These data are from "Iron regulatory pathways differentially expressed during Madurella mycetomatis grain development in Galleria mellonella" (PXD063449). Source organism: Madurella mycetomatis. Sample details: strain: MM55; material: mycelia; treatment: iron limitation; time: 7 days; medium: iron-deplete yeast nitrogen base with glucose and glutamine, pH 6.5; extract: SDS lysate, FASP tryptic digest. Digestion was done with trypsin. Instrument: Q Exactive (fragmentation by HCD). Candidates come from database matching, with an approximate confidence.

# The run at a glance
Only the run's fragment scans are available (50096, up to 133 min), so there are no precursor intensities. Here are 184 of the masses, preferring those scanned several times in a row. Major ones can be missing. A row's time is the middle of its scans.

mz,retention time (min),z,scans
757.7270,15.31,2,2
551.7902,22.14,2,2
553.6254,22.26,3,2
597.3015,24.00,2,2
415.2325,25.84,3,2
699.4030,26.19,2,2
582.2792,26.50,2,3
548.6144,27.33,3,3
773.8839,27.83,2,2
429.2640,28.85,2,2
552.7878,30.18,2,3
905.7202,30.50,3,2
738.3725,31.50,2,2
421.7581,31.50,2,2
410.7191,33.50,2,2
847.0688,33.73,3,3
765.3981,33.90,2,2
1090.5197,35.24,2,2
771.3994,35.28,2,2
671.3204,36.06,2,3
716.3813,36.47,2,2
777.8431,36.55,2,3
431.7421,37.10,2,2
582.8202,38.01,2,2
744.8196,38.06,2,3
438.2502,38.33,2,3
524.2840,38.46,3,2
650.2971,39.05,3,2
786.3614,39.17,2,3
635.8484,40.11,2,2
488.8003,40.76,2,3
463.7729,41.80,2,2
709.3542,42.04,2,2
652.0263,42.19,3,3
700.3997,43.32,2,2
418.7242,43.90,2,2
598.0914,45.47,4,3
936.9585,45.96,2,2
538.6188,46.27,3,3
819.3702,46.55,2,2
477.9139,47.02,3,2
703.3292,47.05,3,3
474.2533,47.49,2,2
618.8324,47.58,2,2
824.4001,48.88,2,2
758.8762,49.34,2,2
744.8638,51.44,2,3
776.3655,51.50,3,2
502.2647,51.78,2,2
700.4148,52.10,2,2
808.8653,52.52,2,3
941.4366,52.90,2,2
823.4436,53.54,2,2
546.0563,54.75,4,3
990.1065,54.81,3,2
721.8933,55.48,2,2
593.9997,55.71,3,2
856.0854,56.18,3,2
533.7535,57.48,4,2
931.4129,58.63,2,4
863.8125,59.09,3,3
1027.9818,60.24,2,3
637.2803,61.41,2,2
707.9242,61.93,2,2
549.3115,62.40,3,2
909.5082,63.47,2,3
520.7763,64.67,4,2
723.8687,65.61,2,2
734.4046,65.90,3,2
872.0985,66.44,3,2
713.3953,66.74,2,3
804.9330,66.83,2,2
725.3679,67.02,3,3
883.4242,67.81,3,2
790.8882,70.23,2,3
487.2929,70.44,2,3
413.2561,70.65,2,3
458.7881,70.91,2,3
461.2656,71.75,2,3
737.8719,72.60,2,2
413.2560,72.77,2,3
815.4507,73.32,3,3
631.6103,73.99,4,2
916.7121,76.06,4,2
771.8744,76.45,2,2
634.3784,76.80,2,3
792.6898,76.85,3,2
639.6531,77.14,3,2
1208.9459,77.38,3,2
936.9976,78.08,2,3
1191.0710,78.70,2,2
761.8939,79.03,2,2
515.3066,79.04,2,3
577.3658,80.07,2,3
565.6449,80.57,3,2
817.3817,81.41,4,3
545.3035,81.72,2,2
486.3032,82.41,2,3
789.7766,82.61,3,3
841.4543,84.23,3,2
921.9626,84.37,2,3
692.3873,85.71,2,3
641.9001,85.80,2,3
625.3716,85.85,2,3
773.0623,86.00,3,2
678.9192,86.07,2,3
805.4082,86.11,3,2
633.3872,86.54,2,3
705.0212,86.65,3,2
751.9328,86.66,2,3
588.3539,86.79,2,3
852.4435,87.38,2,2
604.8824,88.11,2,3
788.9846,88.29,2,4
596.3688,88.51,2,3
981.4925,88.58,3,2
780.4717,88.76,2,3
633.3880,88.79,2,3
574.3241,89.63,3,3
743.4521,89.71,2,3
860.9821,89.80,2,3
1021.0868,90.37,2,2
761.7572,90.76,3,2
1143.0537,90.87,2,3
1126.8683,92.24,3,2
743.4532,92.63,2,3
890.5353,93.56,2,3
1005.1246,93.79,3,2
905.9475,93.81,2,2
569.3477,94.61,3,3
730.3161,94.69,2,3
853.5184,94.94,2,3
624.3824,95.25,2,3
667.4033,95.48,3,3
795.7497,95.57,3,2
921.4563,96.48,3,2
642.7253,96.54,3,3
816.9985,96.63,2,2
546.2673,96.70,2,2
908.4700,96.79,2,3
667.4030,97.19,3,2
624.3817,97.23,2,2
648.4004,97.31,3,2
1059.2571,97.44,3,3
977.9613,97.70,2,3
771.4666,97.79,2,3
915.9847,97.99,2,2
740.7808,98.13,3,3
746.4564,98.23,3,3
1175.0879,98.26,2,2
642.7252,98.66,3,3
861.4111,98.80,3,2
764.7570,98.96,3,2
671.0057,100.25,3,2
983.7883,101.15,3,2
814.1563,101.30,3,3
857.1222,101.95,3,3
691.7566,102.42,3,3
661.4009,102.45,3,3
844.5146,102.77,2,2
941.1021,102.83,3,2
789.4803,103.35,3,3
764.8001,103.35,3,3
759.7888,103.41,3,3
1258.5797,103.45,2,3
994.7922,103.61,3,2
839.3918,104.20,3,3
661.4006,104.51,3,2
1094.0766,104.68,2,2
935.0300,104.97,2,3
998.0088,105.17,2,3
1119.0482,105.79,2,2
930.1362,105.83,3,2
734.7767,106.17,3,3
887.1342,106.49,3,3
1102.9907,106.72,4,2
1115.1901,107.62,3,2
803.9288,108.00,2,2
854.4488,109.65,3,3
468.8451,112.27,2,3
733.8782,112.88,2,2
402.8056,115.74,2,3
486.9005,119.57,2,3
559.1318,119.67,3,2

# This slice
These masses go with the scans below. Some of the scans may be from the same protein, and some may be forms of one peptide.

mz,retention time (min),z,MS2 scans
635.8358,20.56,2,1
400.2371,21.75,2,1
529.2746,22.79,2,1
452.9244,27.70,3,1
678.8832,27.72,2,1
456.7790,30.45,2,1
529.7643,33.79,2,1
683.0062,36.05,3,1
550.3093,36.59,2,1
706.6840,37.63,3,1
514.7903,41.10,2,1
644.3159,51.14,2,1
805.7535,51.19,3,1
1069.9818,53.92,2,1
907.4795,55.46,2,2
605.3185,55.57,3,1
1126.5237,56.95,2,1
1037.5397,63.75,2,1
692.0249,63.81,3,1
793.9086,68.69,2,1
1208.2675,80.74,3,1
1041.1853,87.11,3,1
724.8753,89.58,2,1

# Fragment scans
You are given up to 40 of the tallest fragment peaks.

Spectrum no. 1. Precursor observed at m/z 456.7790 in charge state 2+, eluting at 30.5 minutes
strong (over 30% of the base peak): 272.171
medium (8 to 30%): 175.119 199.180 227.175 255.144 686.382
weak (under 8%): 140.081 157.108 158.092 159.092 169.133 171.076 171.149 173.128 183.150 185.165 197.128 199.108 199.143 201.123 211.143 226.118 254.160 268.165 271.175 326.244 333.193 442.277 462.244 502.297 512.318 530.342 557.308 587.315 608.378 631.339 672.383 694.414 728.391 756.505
Candidate: LIVVTDPR
Certainty: 95%
From: Small ribosomal subunit protein uS2 (RPS0, A0A175VMU3)
Ions assigned: y1-H2O 157.108 | y1-NH3 158.092 | int(VV-CO) 171.149 | int(VT-CO) 173.128 | y1 175.119 | int(VV) 199.143 | a2 199.180 | int(VT) 201.123 | b2 227.175 | y2-H2O 254.160 | y2-NH3 255.144 | y2 272.171 | b3 326.244 | y5 587.315 | y6 686.382

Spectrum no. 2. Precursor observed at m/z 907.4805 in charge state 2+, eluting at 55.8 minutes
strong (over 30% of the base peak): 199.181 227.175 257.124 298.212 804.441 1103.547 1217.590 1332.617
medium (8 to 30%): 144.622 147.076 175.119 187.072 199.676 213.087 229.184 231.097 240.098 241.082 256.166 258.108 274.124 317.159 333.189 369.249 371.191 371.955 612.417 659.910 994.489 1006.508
Candidate: IIAAIDNPSDVC(+57.02)VISAR
Certainty: 99%
From: Small ribosomal subunit protein uS2 (RPS0, A0A175VMU3)
Ions assigned: y1 175.119 | a2 199.181 | b2 227.175 | int(IAA) 256.166 | b3 298.212 | y3 333.189 | b4 369.249 | int(AAID) 371.191 | y7 804.441 | y9 1006.508 | y10 1103.547 | y11 1217.590 | y12 1332.617

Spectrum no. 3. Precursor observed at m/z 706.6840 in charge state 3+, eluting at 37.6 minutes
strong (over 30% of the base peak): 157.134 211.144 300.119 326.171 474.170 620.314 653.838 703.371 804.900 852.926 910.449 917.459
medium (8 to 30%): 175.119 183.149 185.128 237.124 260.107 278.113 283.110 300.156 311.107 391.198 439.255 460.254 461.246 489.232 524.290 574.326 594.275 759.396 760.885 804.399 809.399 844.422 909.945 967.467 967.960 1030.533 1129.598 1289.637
Candidate: AIDNPSDVC(+57.02)VISARPYGQR
Certainty: 99%
From: Small ribosomal subunit protein uS2 (RPS0, A0A175VMU3)
Ions assigned: a2 157.134 | y1 175.119 | b2 185.128 | int(VC(+57.02)) 260.107 | int(PSD) 300.119 | b3 300.156 | y9(2+) 524.290 | y5 620.314 | y11(2+) 653.838 | y12(2+) 703.371 | y6-NH3 759.396 | y13(2+) 760.885 | y14(2+) 804.399 | y14(2+) isotope 804.900 | y15-NH3(2+) 844.422 | y15(2+) 852.926 | y16(2+) 909.945 | y16(2+) isotope 910.449 | y8-NH3 917.459 | y17(2+) 967.467 | y17(2+) isotope 967.960 | y9-NH3 1030.533 | y10-NH3 1129.598 | y11-NH3 1289.637

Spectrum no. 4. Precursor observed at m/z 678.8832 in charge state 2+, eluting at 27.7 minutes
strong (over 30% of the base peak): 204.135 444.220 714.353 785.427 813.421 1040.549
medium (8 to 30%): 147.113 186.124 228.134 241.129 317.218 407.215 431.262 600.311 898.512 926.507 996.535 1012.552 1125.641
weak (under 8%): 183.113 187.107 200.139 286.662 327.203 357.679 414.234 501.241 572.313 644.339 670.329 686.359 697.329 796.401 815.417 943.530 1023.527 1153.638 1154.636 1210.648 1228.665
Candidate: TRADGVNVINIGK
Certainty: 99%
From: Small ribosomal subunit protein uS2 (RPS0, A0A175VMU3)
Ions assigned: y1 147.113 | y2-H2O 186.124 | y2-NH3 187.107 | int(IN-CO) 200.139 | y2 204.135 | int(IN) 228.134 | b2-NH3 241.129 | y3 317.218 | int(NVI) 327.203 | b7(2+) 357.679 | b8(2+) 407.215 | y4-NH3 414.234 | y4 431.262 | b4 444.220 | b5 501.241 | a6 572.313 | b6 600.311 | a7 686.359 | b7-NH3 697.329 | b7 714.353 | a8 785.427 | b8-NH3 796.401 | b8 813.421 | a9 898.512 | b9 926.507 | a10 1012.552 | b10-NH3 1023.527 | b10 1040.549 | a11 1125.641 | b11 1153.638 | b11 isotope 1154.636 | b12 1210.648

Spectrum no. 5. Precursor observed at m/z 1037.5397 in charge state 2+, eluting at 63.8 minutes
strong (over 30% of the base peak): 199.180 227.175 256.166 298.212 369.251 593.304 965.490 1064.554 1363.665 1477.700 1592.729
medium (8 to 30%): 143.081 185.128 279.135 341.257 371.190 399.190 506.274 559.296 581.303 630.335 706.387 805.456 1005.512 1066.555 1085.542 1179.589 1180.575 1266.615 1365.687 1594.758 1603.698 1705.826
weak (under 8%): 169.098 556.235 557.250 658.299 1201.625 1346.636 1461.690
Compared with scan 2, this peptide measures about 260.12 Da heavier. Recurring here: that scan's b2, b3 and b4. Moved by the same mass: that scan's y3 to 593.304 (y5 here), y7 to 1064.554 (y9 here), y9 to 1266.615 (y11 here), y10 to 1363.665 (y12 here), y11 to 1477.700 (y13 here).
Candidate: IIAAIDNPSDVC(+57.02)VISARPY
Certainty: 99%
From: Small ribosomal subunit protein uS2 (RPS0, A0A175VMU3)
Ions assigned: int(AA) 143.081 | int(IA) 185.128 | a2 199.180 | b2 227.175 | int(IAA) 256.166 | y2 279.135 | b3 298.212 | a4 341.257 | b4 369.251 | int(AAID) 371.190 | int(PSDV) 399.190 | y4 506.274 | y5 593.304 | y6 706.387 | y7 805.456 | y8 965.490 | y9 1064.554 | y10 1179.589 | y11 1266.615 | y12-NH3 1346.636 | y12 1363.665 | y13 1477.700 | y14 1592.729 | y15 1705.826

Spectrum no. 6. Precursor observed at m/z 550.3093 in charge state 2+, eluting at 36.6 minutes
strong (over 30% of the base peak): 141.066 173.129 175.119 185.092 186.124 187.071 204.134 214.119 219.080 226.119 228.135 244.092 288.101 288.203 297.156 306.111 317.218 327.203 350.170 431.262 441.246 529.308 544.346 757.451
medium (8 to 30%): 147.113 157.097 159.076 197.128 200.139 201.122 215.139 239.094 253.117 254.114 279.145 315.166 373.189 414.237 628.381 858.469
Relative to scan 4, this peptide measures about 257.15 Da lighter. Shared peaks include scan 4's y1, y2, y3 and y4. Shifted by that mass: that scan's b4 to 187.071 (b2 here), b5 to 244.092 (b3 here).
Candidate: ADGVNVINIGK
Certainty: 99%
From: Small ribosomal subunit protein uS2 (RPS0, A0A175VMU3)
Ions assigned: y1 147.113 | a2 159.076 | y2-H2O 186.124 | b2 187.071 | y2 204.134 | b3 244.092 | y3 317.218 | int(NVI) 327.203 | y4-NH3 414.237 | y4 431.262 | int(NVIN) 441.246 | y5 544.346 | y7 757.451

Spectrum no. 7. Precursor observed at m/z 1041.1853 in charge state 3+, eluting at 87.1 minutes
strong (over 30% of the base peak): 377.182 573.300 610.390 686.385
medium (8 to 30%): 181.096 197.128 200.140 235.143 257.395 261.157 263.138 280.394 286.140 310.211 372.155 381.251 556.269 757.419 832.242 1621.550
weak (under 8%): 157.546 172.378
Candidate: YVNIPVIALC(+57.02)DTDSPTEYVDVAIPTNNK
Certainty: 60%
From: Small ribosomal subunit protein uS2 (RPS0, A0A175VMU3), if the peptide is right
Ions assigned: int(PV) 197.128 | a2 235.143 | y2 261.157 | b2 263.138 | int(SPT) 286.140 | int(IPV) 310.211 | b3 377.182 | int(PVIA) 381.251 | y5-NH3 556.269 | y5 573.300 | b6 686.385 | y7 757.419

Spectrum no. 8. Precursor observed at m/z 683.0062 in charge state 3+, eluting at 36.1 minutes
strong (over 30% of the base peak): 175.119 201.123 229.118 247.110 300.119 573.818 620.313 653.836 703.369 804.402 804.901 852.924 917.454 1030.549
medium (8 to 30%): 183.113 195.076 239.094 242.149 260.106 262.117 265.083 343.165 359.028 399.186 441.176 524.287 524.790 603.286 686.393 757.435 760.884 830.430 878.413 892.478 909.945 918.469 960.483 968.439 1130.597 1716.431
Against scan 3, the neutral mass is about 71.03 Da lighter. Recurring here: scan 3's y5, y9(2+), y11(2+), y12(2+), y13(2+), y14(2+), y15(2+) and y16(2+). Shifted by that mass: that scan's b3 to 229.118 (b2 here).
Candidate: IDNPSDVC(+57.02)VISARPYGQR
Certainty: 99%
From: Small ribosomal subunit protein uS2 (RPS0, A0A175VMU3)
Ions assigned: y1 175.119 | a2 201.123 | b2 229.118 | int(VC(+57.02)) 260.106 | int(PSD) 300.119 | int(PSDV) 399.186 | y9(2+) 524.287 | y9(2+) isotope 524.790 | y10(2+) 573.818 | y5-NH3 603.286 | y5 620.313 | y11(2+) 653.836 | y12(2+) 703.369 | y13(2+) 760.884 | y14(2+) 804.402 | y14(2+) isotope 804.901 | y7-NH3 830.430 | y15(2+) 852.924 | y16(2+) 909.945 | y8-NH3 917.454 | y9-NH3 1030.549

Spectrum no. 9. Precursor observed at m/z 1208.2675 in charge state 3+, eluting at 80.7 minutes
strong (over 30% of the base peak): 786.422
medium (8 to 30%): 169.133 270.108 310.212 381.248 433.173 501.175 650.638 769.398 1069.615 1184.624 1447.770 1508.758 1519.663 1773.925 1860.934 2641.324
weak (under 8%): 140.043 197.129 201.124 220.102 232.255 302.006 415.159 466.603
Candidate: EASYVNIPVIALC(+57.02)DTDSPTEYVDVAIPTNNKGR via the M+1 peak
Certainty: 60%
From: Small ribosomal subunit protein uS2 (RPS0, A0A175VMU3), if the peptide is right
Ions assigned: int(PV-CO) 169.133 | int(PV) 197.129 | b3-H2O 270.108 | int(IPV) 310.212 | int(PVIA) 381.248 | b4-H2O 433.173 | y7-NH3 769.398 | y7 786.422 | y10 1069.615 | y11 1184.624 | y16 1773.925 | y17 1860.934

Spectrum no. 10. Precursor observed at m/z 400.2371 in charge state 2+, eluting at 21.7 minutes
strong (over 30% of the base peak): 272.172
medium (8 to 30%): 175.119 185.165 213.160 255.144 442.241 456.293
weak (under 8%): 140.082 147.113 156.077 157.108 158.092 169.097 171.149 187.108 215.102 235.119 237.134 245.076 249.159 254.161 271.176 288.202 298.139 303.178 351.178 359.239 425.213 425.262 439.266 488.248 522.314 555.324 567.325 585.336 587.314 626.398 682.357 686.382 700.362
Compared with scan 1, the neutral mass is about 113.08 Da lighter. The peaks in common include that scan's y1, y2, y5 and y6. Moved by the same mass: that scan's b3 to 213.160 (b2 here).
Candidate: IVVTDPR
Certainty: 98%
From: Small ribosomal subunit protein uS2 (RPS0, A0A175VMU3)
Ions assigned: y1-H2O 157.108 | y1-NH3 158.092 | y1 175.119 | a2 185.165 | b2 213.160 | y2-H2O 254.161 | y2-NH3 255.144 | y2 272.172 | y4 488.248 | y5 587.314 | y6 686.382

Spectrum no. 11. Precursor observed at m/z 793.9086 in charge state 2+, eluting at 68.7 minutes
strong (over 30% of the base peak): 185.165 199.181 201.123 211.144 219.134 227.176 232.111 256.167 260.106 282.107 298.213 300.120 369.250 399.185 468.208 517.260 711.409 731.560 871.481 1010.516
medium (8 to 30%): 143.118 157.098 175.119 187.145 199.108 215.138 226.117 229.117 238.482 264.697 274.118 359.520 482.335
Against scan 2, this peptide measures about 227.14 Da lighter. The peaks in common include that scan's b2, b3 and b4.
Candidate: IIAAIDNPSDVC(+57.02)VIS
Certainty: 99%
From: Small ribosomal subunit protein uS2 (RPS0, A0A175VMU3)
Ions assigned: a2 199.181 | y2-H2O 201.123 | y2 219.134 | b2 227.176 | int(IAA) 256.167 | int(PSD-H2O) 282.107 | b3 298.213 | int(PSD) 300.120 | b4 369.250 | int(PSDV) 399.185 | b5 482.335 | b7 711.409 | b10 1010.516

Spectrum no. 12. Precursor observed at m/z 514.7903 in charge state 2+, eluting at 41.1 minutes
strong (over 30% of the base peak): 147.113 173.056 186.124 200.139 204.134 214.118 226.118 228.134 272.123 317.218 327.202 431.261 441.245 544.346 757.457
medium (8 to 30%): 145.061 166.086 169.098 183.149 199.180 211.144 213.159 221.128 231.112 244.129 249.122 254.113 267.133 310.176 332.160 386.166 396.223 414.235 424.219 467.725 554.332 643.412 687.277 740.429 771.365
Against scan 6, the neutral mass is about 71.04 Da lighter. Recurring here: that scan's y1, y2, y3, y4, y5 and y7. Moved by the same mass: that scan's b3 to 173.056 (b2 here).
Candidate: DGVNVINIGK
Certainty: 99%
From: Small ribosomal subunit protein uS2 (RPS0, A0A175VMU3)
Ions assigned: a2 145.061 | y1 147.113 | b2 173.056 | y2-H2O 186.124 | int(IN-CO) 200.139 | y2 204.134 | int(VI) 213.159 | int(VN) 214.118 | int(IN) 228.134 | a3 244.129 | b3-H2O 254.113 | b3 272.123 | y3 317.218 | int(NVI) 327.202 | b4 386.166 | y4-NH3 414.235 | y4 431.261 | int(NVIN) 441.245 | y5 544.346 | y6 643.412 | y7-NH3 740.429 | y7 757.457

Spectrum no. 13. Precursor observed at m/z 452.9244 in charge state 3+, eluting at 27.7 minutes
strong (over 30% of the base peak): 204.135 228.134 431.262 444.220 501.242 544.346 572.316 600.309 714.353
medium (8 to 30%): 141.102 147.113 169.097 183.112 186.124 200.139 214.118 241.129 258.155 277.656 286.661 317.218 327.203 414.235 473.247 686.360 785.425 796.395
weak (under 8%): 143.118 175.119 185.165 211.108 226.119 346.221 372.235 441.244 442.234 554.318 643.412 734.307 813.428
The same neutral mass as scan 4, at another charge and at about the same time. The peaks in common include scan 4's b5, b6, b7, b8, y1, y2, y3 and y4.
Candidate: TRADGVNVINIGK
Certainty: 99%
From: Small ribosomal subunit protein uS2 (RPS0, A0A175VMU3)
Ions assigned: y1 147.113 | y2-H2O 186.124 | int(IN-CO) 200.139 | y2 204.135 | int(VN) 214.118 | int(IN) 228.134 | b2-NH3 241.129 | b2 258.155 | y3 317.218 | int(NVI) 327.203 | y4-NH3 414.235 | y4 431.262 | int(NVIN) 441.244 | b4 444.220 | a5 473.247 | b5 501.242 | y5 544.346 | a6 572.316 | b6 600.309 | y6 643.412 | a7 686.360 | b7 714.353 | a8 785.425 | b8-NH3 796.395 | b8 813.428

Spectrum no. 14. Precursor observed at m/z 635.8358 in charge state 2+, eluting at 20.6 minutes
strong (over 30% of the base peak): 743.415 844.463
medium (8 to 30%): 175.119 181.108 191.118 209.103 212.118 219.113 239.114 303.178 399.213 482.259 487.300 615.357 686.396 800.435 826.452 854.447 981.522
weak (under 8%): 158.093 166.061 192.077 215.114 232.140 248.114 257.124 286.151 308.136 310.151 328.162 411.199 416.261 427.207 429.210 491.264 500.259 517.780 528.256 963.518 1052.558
Candidate: FAAHTGAQAIAGR
Certainty: 99%
From: Small ribosomal subunit protein uS2 (RPS0, A0A175VMU3)
Ions assigned: y1-NH3 158.093 | y1 175.119 | int(AH-CO) 181.108 | a2 191.118 | int(AH) 209.103 | y2-NH3 215.114 | b2 219.113 | y2 232.140 | int(HT) 239.114 | int(GAQ) 257.124 | y3-NH3 286.151 | y3 303.178 | int(AHT) 310.151 | int(GAQA) 328.162 | a4 399.213 | y4 416.261 | b4 427.207 | y10-H2O(2+) 482.259 | y5 487.300 | y10(2+) 491.264 | a5 500.259 | y11-H2O(2+) 517.780 | b5 528.256 | y6 615.357 | y7 686.396 | y8 743.415 | y9-H2O 826.452 | y9 844.463 | y10-H2O 963.518 | y10 981.522 | y11 1052.558

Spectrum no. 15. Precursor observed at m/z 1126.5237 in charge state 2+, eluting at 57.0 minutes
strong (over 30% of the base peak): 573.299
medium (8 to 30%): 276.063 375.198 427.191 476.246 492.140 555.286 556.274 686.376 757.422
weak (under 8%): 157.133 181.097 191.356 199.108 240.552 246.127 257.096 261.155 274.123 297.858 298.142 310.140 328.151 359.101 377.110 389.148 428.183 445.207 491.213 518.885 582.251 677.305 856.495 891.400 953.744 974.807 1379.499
Candidate: LC(+57.02)DTDSPTEYVDVAIPTNNK
Certainty: 90%
From: Small ribosomal subunit protein uS2 (RPS0, A0A175VMU3)
Ions assigned: int(PT-H2O) 181.097 | int(PT) 199.108 | a2 246.127 | y2 261.155 | b2 274.123 | int(C(+57.02)D) 276.063 | int(PTE-H2O) 310.140 | int(PTE) 328.151 | int(C(+57.02)DT-H2O) 359.101 | y3 375.198 | int(C(+57.02)DT) 377.110 | b3 389.148 | int(PTNN) 427.191 | y4 476.246 | int(PTEY) 491.213 | int(C(+57.02)DTD) 492.140 | y5-H2O 555.286 | y5-NH3 556.274 | y5 573.299 | y6 686.376 | y7 757.422 | y8 856.495

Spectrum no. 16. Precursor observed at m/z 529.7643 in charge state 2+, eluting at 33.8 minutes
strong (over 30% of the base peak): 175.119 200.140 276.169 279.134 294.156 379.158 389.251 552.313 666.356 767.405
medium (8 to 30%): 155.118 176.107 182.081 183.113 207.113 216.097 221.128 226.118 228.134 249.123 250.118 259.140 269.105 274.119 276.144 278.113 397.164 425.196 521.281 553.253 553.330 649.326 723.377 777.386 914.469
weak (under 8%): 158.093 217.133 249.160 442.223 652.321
Candidate: GSFTNYITR
Certainty: 99%
From: Small ribosomal subunit protein uS2 (RPS0, A0A175VMU3)
Ions assigned: y1-NH3 158.093 | y1 175.119 | int(TN) 216.097 | int(FT-CO) 221.128 | int(FT) 249.123 | int(NY-CO) 250.118 | y2-NH3 259.140 | b3-H2O 274.119 | y2 276.169 | int(NY) 278.113 | y3 389.251 | y4 552.313 | y5-NH3 649.326 | y5 666.356 | y6 767.405 | y7 914.469

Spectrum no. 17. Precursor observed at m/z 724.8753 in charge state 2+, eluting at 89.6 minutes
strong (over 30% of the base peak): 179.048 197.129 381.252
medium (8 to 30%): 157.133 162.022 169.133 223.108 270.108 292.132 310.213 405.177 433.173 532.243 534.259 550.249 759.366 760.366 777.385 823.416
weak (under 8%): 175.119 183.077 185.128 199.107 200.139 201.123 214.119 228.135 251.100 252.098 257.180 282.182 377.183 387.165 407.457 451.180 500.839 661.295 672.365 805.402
Candidate: EASYVNIPVIALC(+57.02)
Certainty: 90%
From: Small ribosomal subunit protein uS2 (RPS0, A0A175VMU3)
Ions assigned: int(IA-CO) 157.133 | int(PV-CO) 169.133 | y1 179.048 | b2-H2O 183.077 | int(IA) 185.128 | int(PV) 197.129 | int(NI-CO) 200.139 | int(VN) 214.119 | int(SY-CO) 223.108 | int(NI) 228.135 | int(SY) 251.100 | b3-H2O 270.108 | y2 292.132 | int(IPV) 310.213 | int(YVN) 377.183 | int(PVIA) 381.252 | b4-H2O 433.173 | b4 451.180 | b5-H2O 532.243 | b5 550.249 | y6 672.365 | b7-H2O 759.366 | b7 777.385

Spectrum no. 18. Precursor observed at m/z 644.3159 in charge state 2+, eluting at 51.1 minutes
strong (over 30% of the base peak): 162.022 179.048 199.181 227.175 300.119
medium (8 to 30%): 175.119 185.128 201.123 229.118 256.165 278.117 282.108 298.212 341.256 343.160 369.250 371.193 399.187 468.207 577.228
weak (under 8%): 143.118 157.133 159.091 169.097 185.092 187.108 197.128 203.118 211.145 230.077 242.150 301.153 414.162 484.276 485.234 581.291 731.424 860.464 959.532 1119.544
Relative to scan 11, the neutral mass is about 299.19 Da lighter. The peaks in common include scan 11's b2, b3 and b4.
Candidate: IIAAIDNPSDVC(+57.02)
Certainty: 99%
From: Small ribosomal subunit protein uS2 (RPS0, A0A175VMU3)
Ions assigned: int(IA-CO) 157.133 | y1 179.048 | int(PS) 185.092 | int(IA) 185.128 | a2 199.181 | int(ID-CO) 201.123 | b2 227.175 | int(ID) 229.118 | int(DN) 230.077 | int(IAA) 256.165 | y2 278.117 | int(PSD-H2O) 282.108 | b3 298.212 | int(PSD) 300.119 | a4 341.256 | int(IDN) 343.160 | b4 369.250 | int(AAID) 371.193 | int(PSDV) 399.187 | int(DNPS) 414.162 | y5 577.228

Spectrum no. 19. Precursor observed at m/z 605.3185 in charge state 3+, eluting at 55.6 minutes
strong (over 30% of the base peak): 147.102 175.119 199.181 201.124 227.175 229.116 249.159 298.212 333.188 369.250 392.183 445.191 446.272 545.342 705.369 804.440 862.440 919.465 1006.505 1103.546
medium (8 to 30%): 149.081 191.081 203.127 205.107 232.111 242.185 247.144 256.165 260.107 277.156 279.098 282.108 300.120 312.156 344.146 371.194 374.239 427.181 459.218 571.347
The same neutral mass as scan 2, at another charge and at about the same time. Recurring here: that scan's b2, b3, b4, y1, y3, y7, y9 and y10.
Candidate: IIAAIDNPSDVC(+57.02)VISAR
Certainty: 99%
From: Small ribosomal subunit protein uS2 (RPS0, A0A175VMU3)
Ions assigned: y1 175.119 | a2 199.181 | int(IS) 201.124 | b2 227.175 | int(ID) 229.116 | int(VC(+57.02)-CO) 232.111 | int(IAA) 256.165 | int(VC(+57.02)) 260.107 | int(PSD-H2O) 282.108 | b3 298.212 | int(PSD) 300.120 | y3 333.188 | b4 369.250 | int(AAID) 371.194 | y4 446.272 | y5 545.342 | y6 705.369 | y7 804.440 | y8 919.465 | y9 1006.505 | y10 1103.546

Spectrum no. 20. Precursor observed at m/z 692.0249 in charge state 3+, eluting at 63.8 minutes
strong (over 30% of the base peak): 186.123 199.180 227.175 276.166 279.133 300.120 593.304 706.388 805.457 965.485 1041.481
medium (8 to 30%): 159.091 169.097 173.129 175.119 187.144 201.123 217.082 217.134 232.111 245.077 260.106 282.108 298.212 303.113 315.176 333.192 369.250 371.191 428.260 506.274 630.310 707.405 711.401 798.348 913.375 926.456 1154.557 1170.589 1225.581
Same neutral mass as scan 5, in a different charge state and at about the same time. Recurring here: scan 5's b3, b4, y2, y4, y5, y6, y7 and y8.
Candidate: IIAAIDNPSDVC(+57.02)VISARPY
Certainty: 99%
From: Small ribosomal subunit protein uS2 (RPS0, A0A175VMU3)
Ions assigned: int(IS-CO) 173.129 | a2 199.180 | int(IS) 201.123 | b2 227.175 | int(VC(+57.02)-CO) 232.111 | int(VC(+57.02)) 260.106 | y2 279.133 | int(PSD-H2O) 282.108 | b3 298.212 | int(PSD) 300.120 | int(SAR) 315.176 | b4 369.250 | int(AAID) 371.191 | int(ISAR) 428.260 | y4 506.274 | y5 593.304 | y6 706.388 | b7 711.401 | y7 805.457 | y8 965.485

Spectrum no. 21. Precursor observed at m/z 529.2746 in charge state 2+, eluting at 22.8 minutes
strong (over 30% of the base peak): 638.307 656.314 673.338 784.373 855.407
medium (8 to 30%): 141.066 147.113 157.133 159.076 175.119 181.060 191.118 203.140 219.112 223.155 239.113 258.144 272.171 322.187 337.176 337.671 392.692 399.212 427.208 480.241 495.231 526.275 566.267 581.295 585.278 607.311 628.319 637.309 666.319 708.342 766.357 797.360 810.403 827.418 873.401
Compared with scan 14, the neutral mass is about 213.12 Da lighter. The peaks in common include that scan's b2 and b4. Moved by the same mass: scan 14's y4 to 203.140 (y2 here).
Candidate: FAAHTGAQAIA
Certainty: 99%
From: Small ribosomal subunit protein uS2 (RPS0, A0A175VMU3)
Ions assigned: int(TG-H2O) 141.066 | int(TG) 159.076 | a2 191.118 | y2 203.140 | b2 219.112 | int(HT) 239.113 | b8(2+) 392.692 | a4 399.212 | b4 427.208 | b6 585.278 | a7 628.319 | b7-H2O 638.307 | b7 656.314 | b8-H2O 766.357 | b8 784.373 | a9 827.418 | b9 855.407

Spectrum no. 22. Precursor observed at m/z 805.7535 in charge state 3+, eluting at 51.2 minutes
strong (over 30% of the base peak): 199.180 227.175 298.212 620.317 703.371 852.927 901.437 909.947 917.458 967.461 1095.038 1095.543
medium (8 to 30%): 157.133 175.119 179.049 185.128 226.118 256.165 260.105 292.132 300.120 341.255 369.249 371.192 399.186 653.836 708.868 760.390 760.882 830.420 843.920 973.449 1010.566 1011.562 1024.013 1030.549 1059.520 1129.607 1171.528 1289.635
Relative to scan 3, this peptide measures about 297.21 Da heavier. Shared peaks include scan 3's y1, y5, y11(2+), y12(2+), y13(2+), y15(2+), y16(2+) and y17(2+).
Candidate: IIAAIDNPSDVC(+57.02)VISARPYGQR
Certainty: 99%
From: Small ribosomal subunit protein uS2 (RPS0, A0A175VMU3)
Ions assigned: int(IA-CO) 157.133 | y1 175.119 | int(IA) 185.128 | a2 199.180 | b2 227.175 | int(IAA) 256.165 | int(VC(+57.02)) 260.105 | b3 298.212 | int(PSD) 300.120 | a4 341.255 | b4 369.249 | int(AAID) 371.192 | int(PSDV) 399.186 | y5 620.317 | y11(2+) 653.836 | y12(2+) 703.371 | y13(2+) 760.882 | y7-NH3 830.420 | y15-H2O(2+) 843.920 | y15(2+) 852.927 | y16-NH3(2+) 901.437 | y16(2+) 909.947 | y8-NH3 917.458 | y17(2+) 967.461 | y18(2+) 1024.013 | y9-NH3 1030.549 | y19(2+) 1059.520 | y20(2+) 1095.038 | y20(2+) isotope 1095.543 | y10-NH3 1129.607 | y11-NH3 1289.635

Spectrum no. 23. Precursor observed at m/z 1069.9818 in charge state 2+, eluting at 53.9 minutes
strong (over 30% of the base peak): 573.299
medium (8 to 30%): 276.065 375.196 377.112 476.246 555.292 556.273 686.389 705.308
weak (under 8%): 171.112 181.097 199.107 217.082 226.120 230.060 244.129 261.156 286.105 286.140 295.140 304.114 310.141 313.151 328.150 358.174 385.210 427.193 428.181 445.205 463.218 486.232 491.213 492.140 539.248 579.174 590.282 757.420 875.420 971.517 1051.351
Relative to scan 15, the neutral mass is about 113.08 Da lighter. Shared peaks include that scan's y2, y3, y4, y5, y6 and y7. Moved by the same mass: that scan's b3 to 276.065 (b2 here).
Candidate: C(+57.02)DTDSPTEYVDVAIPTNNK
Certainty: 99%
From: Small ribosomal subunit protein uS2 (RPS0, A0A175VMU3)
Ions assigned: int(VA) 171.112 | int(PT-H2O) 181.097 | int(PT) 199.107 | int(DT) 217.082 | y2-NH3 244.129 | y2 261.156 | b2 276.065 | int(TDS-H2O) 286.105 | int(SPT) 286.140 | int(PTN-H2O) 295.140 | int(TDS) 304.114 | int(PTE-H2O) 310.141 | int(PTN) 313.151 | int(PTE) 328.150 | y3-NH3 358.174 | y3 375.196 | b3 377.112 | int(VDVA) 385.210 | int(PTNN) 427.193 | y4 476.246 | int(PTEY) 491.213 | b4 492.140 | y5-H2O 555.292 | y5-NH3 556.273 | y5 573.299 | b5 579.174 | int(PTEYV) 590.282 | y6 686.389 | int(PTEYVD) 705.308 | y7 757.420 | y9 971.517

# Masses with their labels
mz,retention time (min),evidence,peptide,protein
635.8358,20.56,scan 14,FAAHTGAQAIAGR,RPS0
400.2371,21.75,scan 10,IVVTDPR,RPS0
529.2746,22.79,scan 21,FAAHTGAQAIA,RPS0
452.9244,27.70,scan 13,TRADGVNVINIGK,RPS0
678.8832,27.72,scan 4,TRADGVNVINIGK,RPS0
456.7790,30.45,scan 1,LIVVTDPR,RPS0
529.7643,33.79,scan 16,GSFTNYITR,RPS0
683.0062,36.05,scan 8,IDNPSDVC(+57.02)VISARPYGQR,RPS0
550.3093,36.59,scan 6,ADGVNVINIGK,RPS0
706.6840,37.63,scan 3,AIDNPSDVC(+57.02)VISARPYGQR,RPS0
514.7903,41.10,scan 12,DGVNVINIGK,RPS0
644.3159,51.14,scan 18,IIAAIDNPSDVC(+57.02),RPS0
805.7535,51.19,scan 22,IIAAIDNPSDVC(+57.02)VISARPYGQR,RPS0
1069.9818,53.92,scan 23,C(+57.02)DTDSPTEYVDVAIPTNNK,RPS0
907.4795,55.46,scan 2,IIAAIDNPSDVC(+57.02)VISAR,RPS0
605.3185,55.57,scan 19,IIAAIDNPSDVC(+57.02)VISAR,RPS0
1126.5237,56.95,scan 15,LC(+57.02)DTDSPTEYVDVAIPTNNK,RPS0
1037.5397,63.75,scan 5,IIAAIDNPSDVC(+57.02)VISARPY,RPS0
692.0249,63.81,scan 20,IIAAIDNPSDVC(+57.02)VISARPY,RPS0
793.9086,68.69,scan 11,IIAAIDNPSDVC(+57.02)VIS,RPS0
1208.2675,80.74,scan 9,EASYVNIPVIALC(+57.02)DTDSPTEYVDVAIPTNNKGR via the M+1 peak (uncertain),"RPS0, if the peptide is right"
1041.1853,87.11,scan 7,YVNIPVIALC(+57.02)DTDSPTEYVDVAIPTNNK (uncertain),"RPS0, if the peptide is right"
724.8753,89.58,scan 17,EASYVNIPVIALC(+57.02),RPS0

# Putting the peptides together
- Scans 1, 2, 3, 4, 5, 6, 8, 10, 11, 12, 13, 14, 15, 16, 17, 18, 19, 20, 21, 22 and 23: 18 peptides of Small ribosomal subunit protein uS2 (RPS0, A0A175VMU3). These scans cover residues 50-62, 73-94, 99-111, 115-123, 130-137 and 145-175 of its 299 residues. Scans 7 and 9 may belong here too.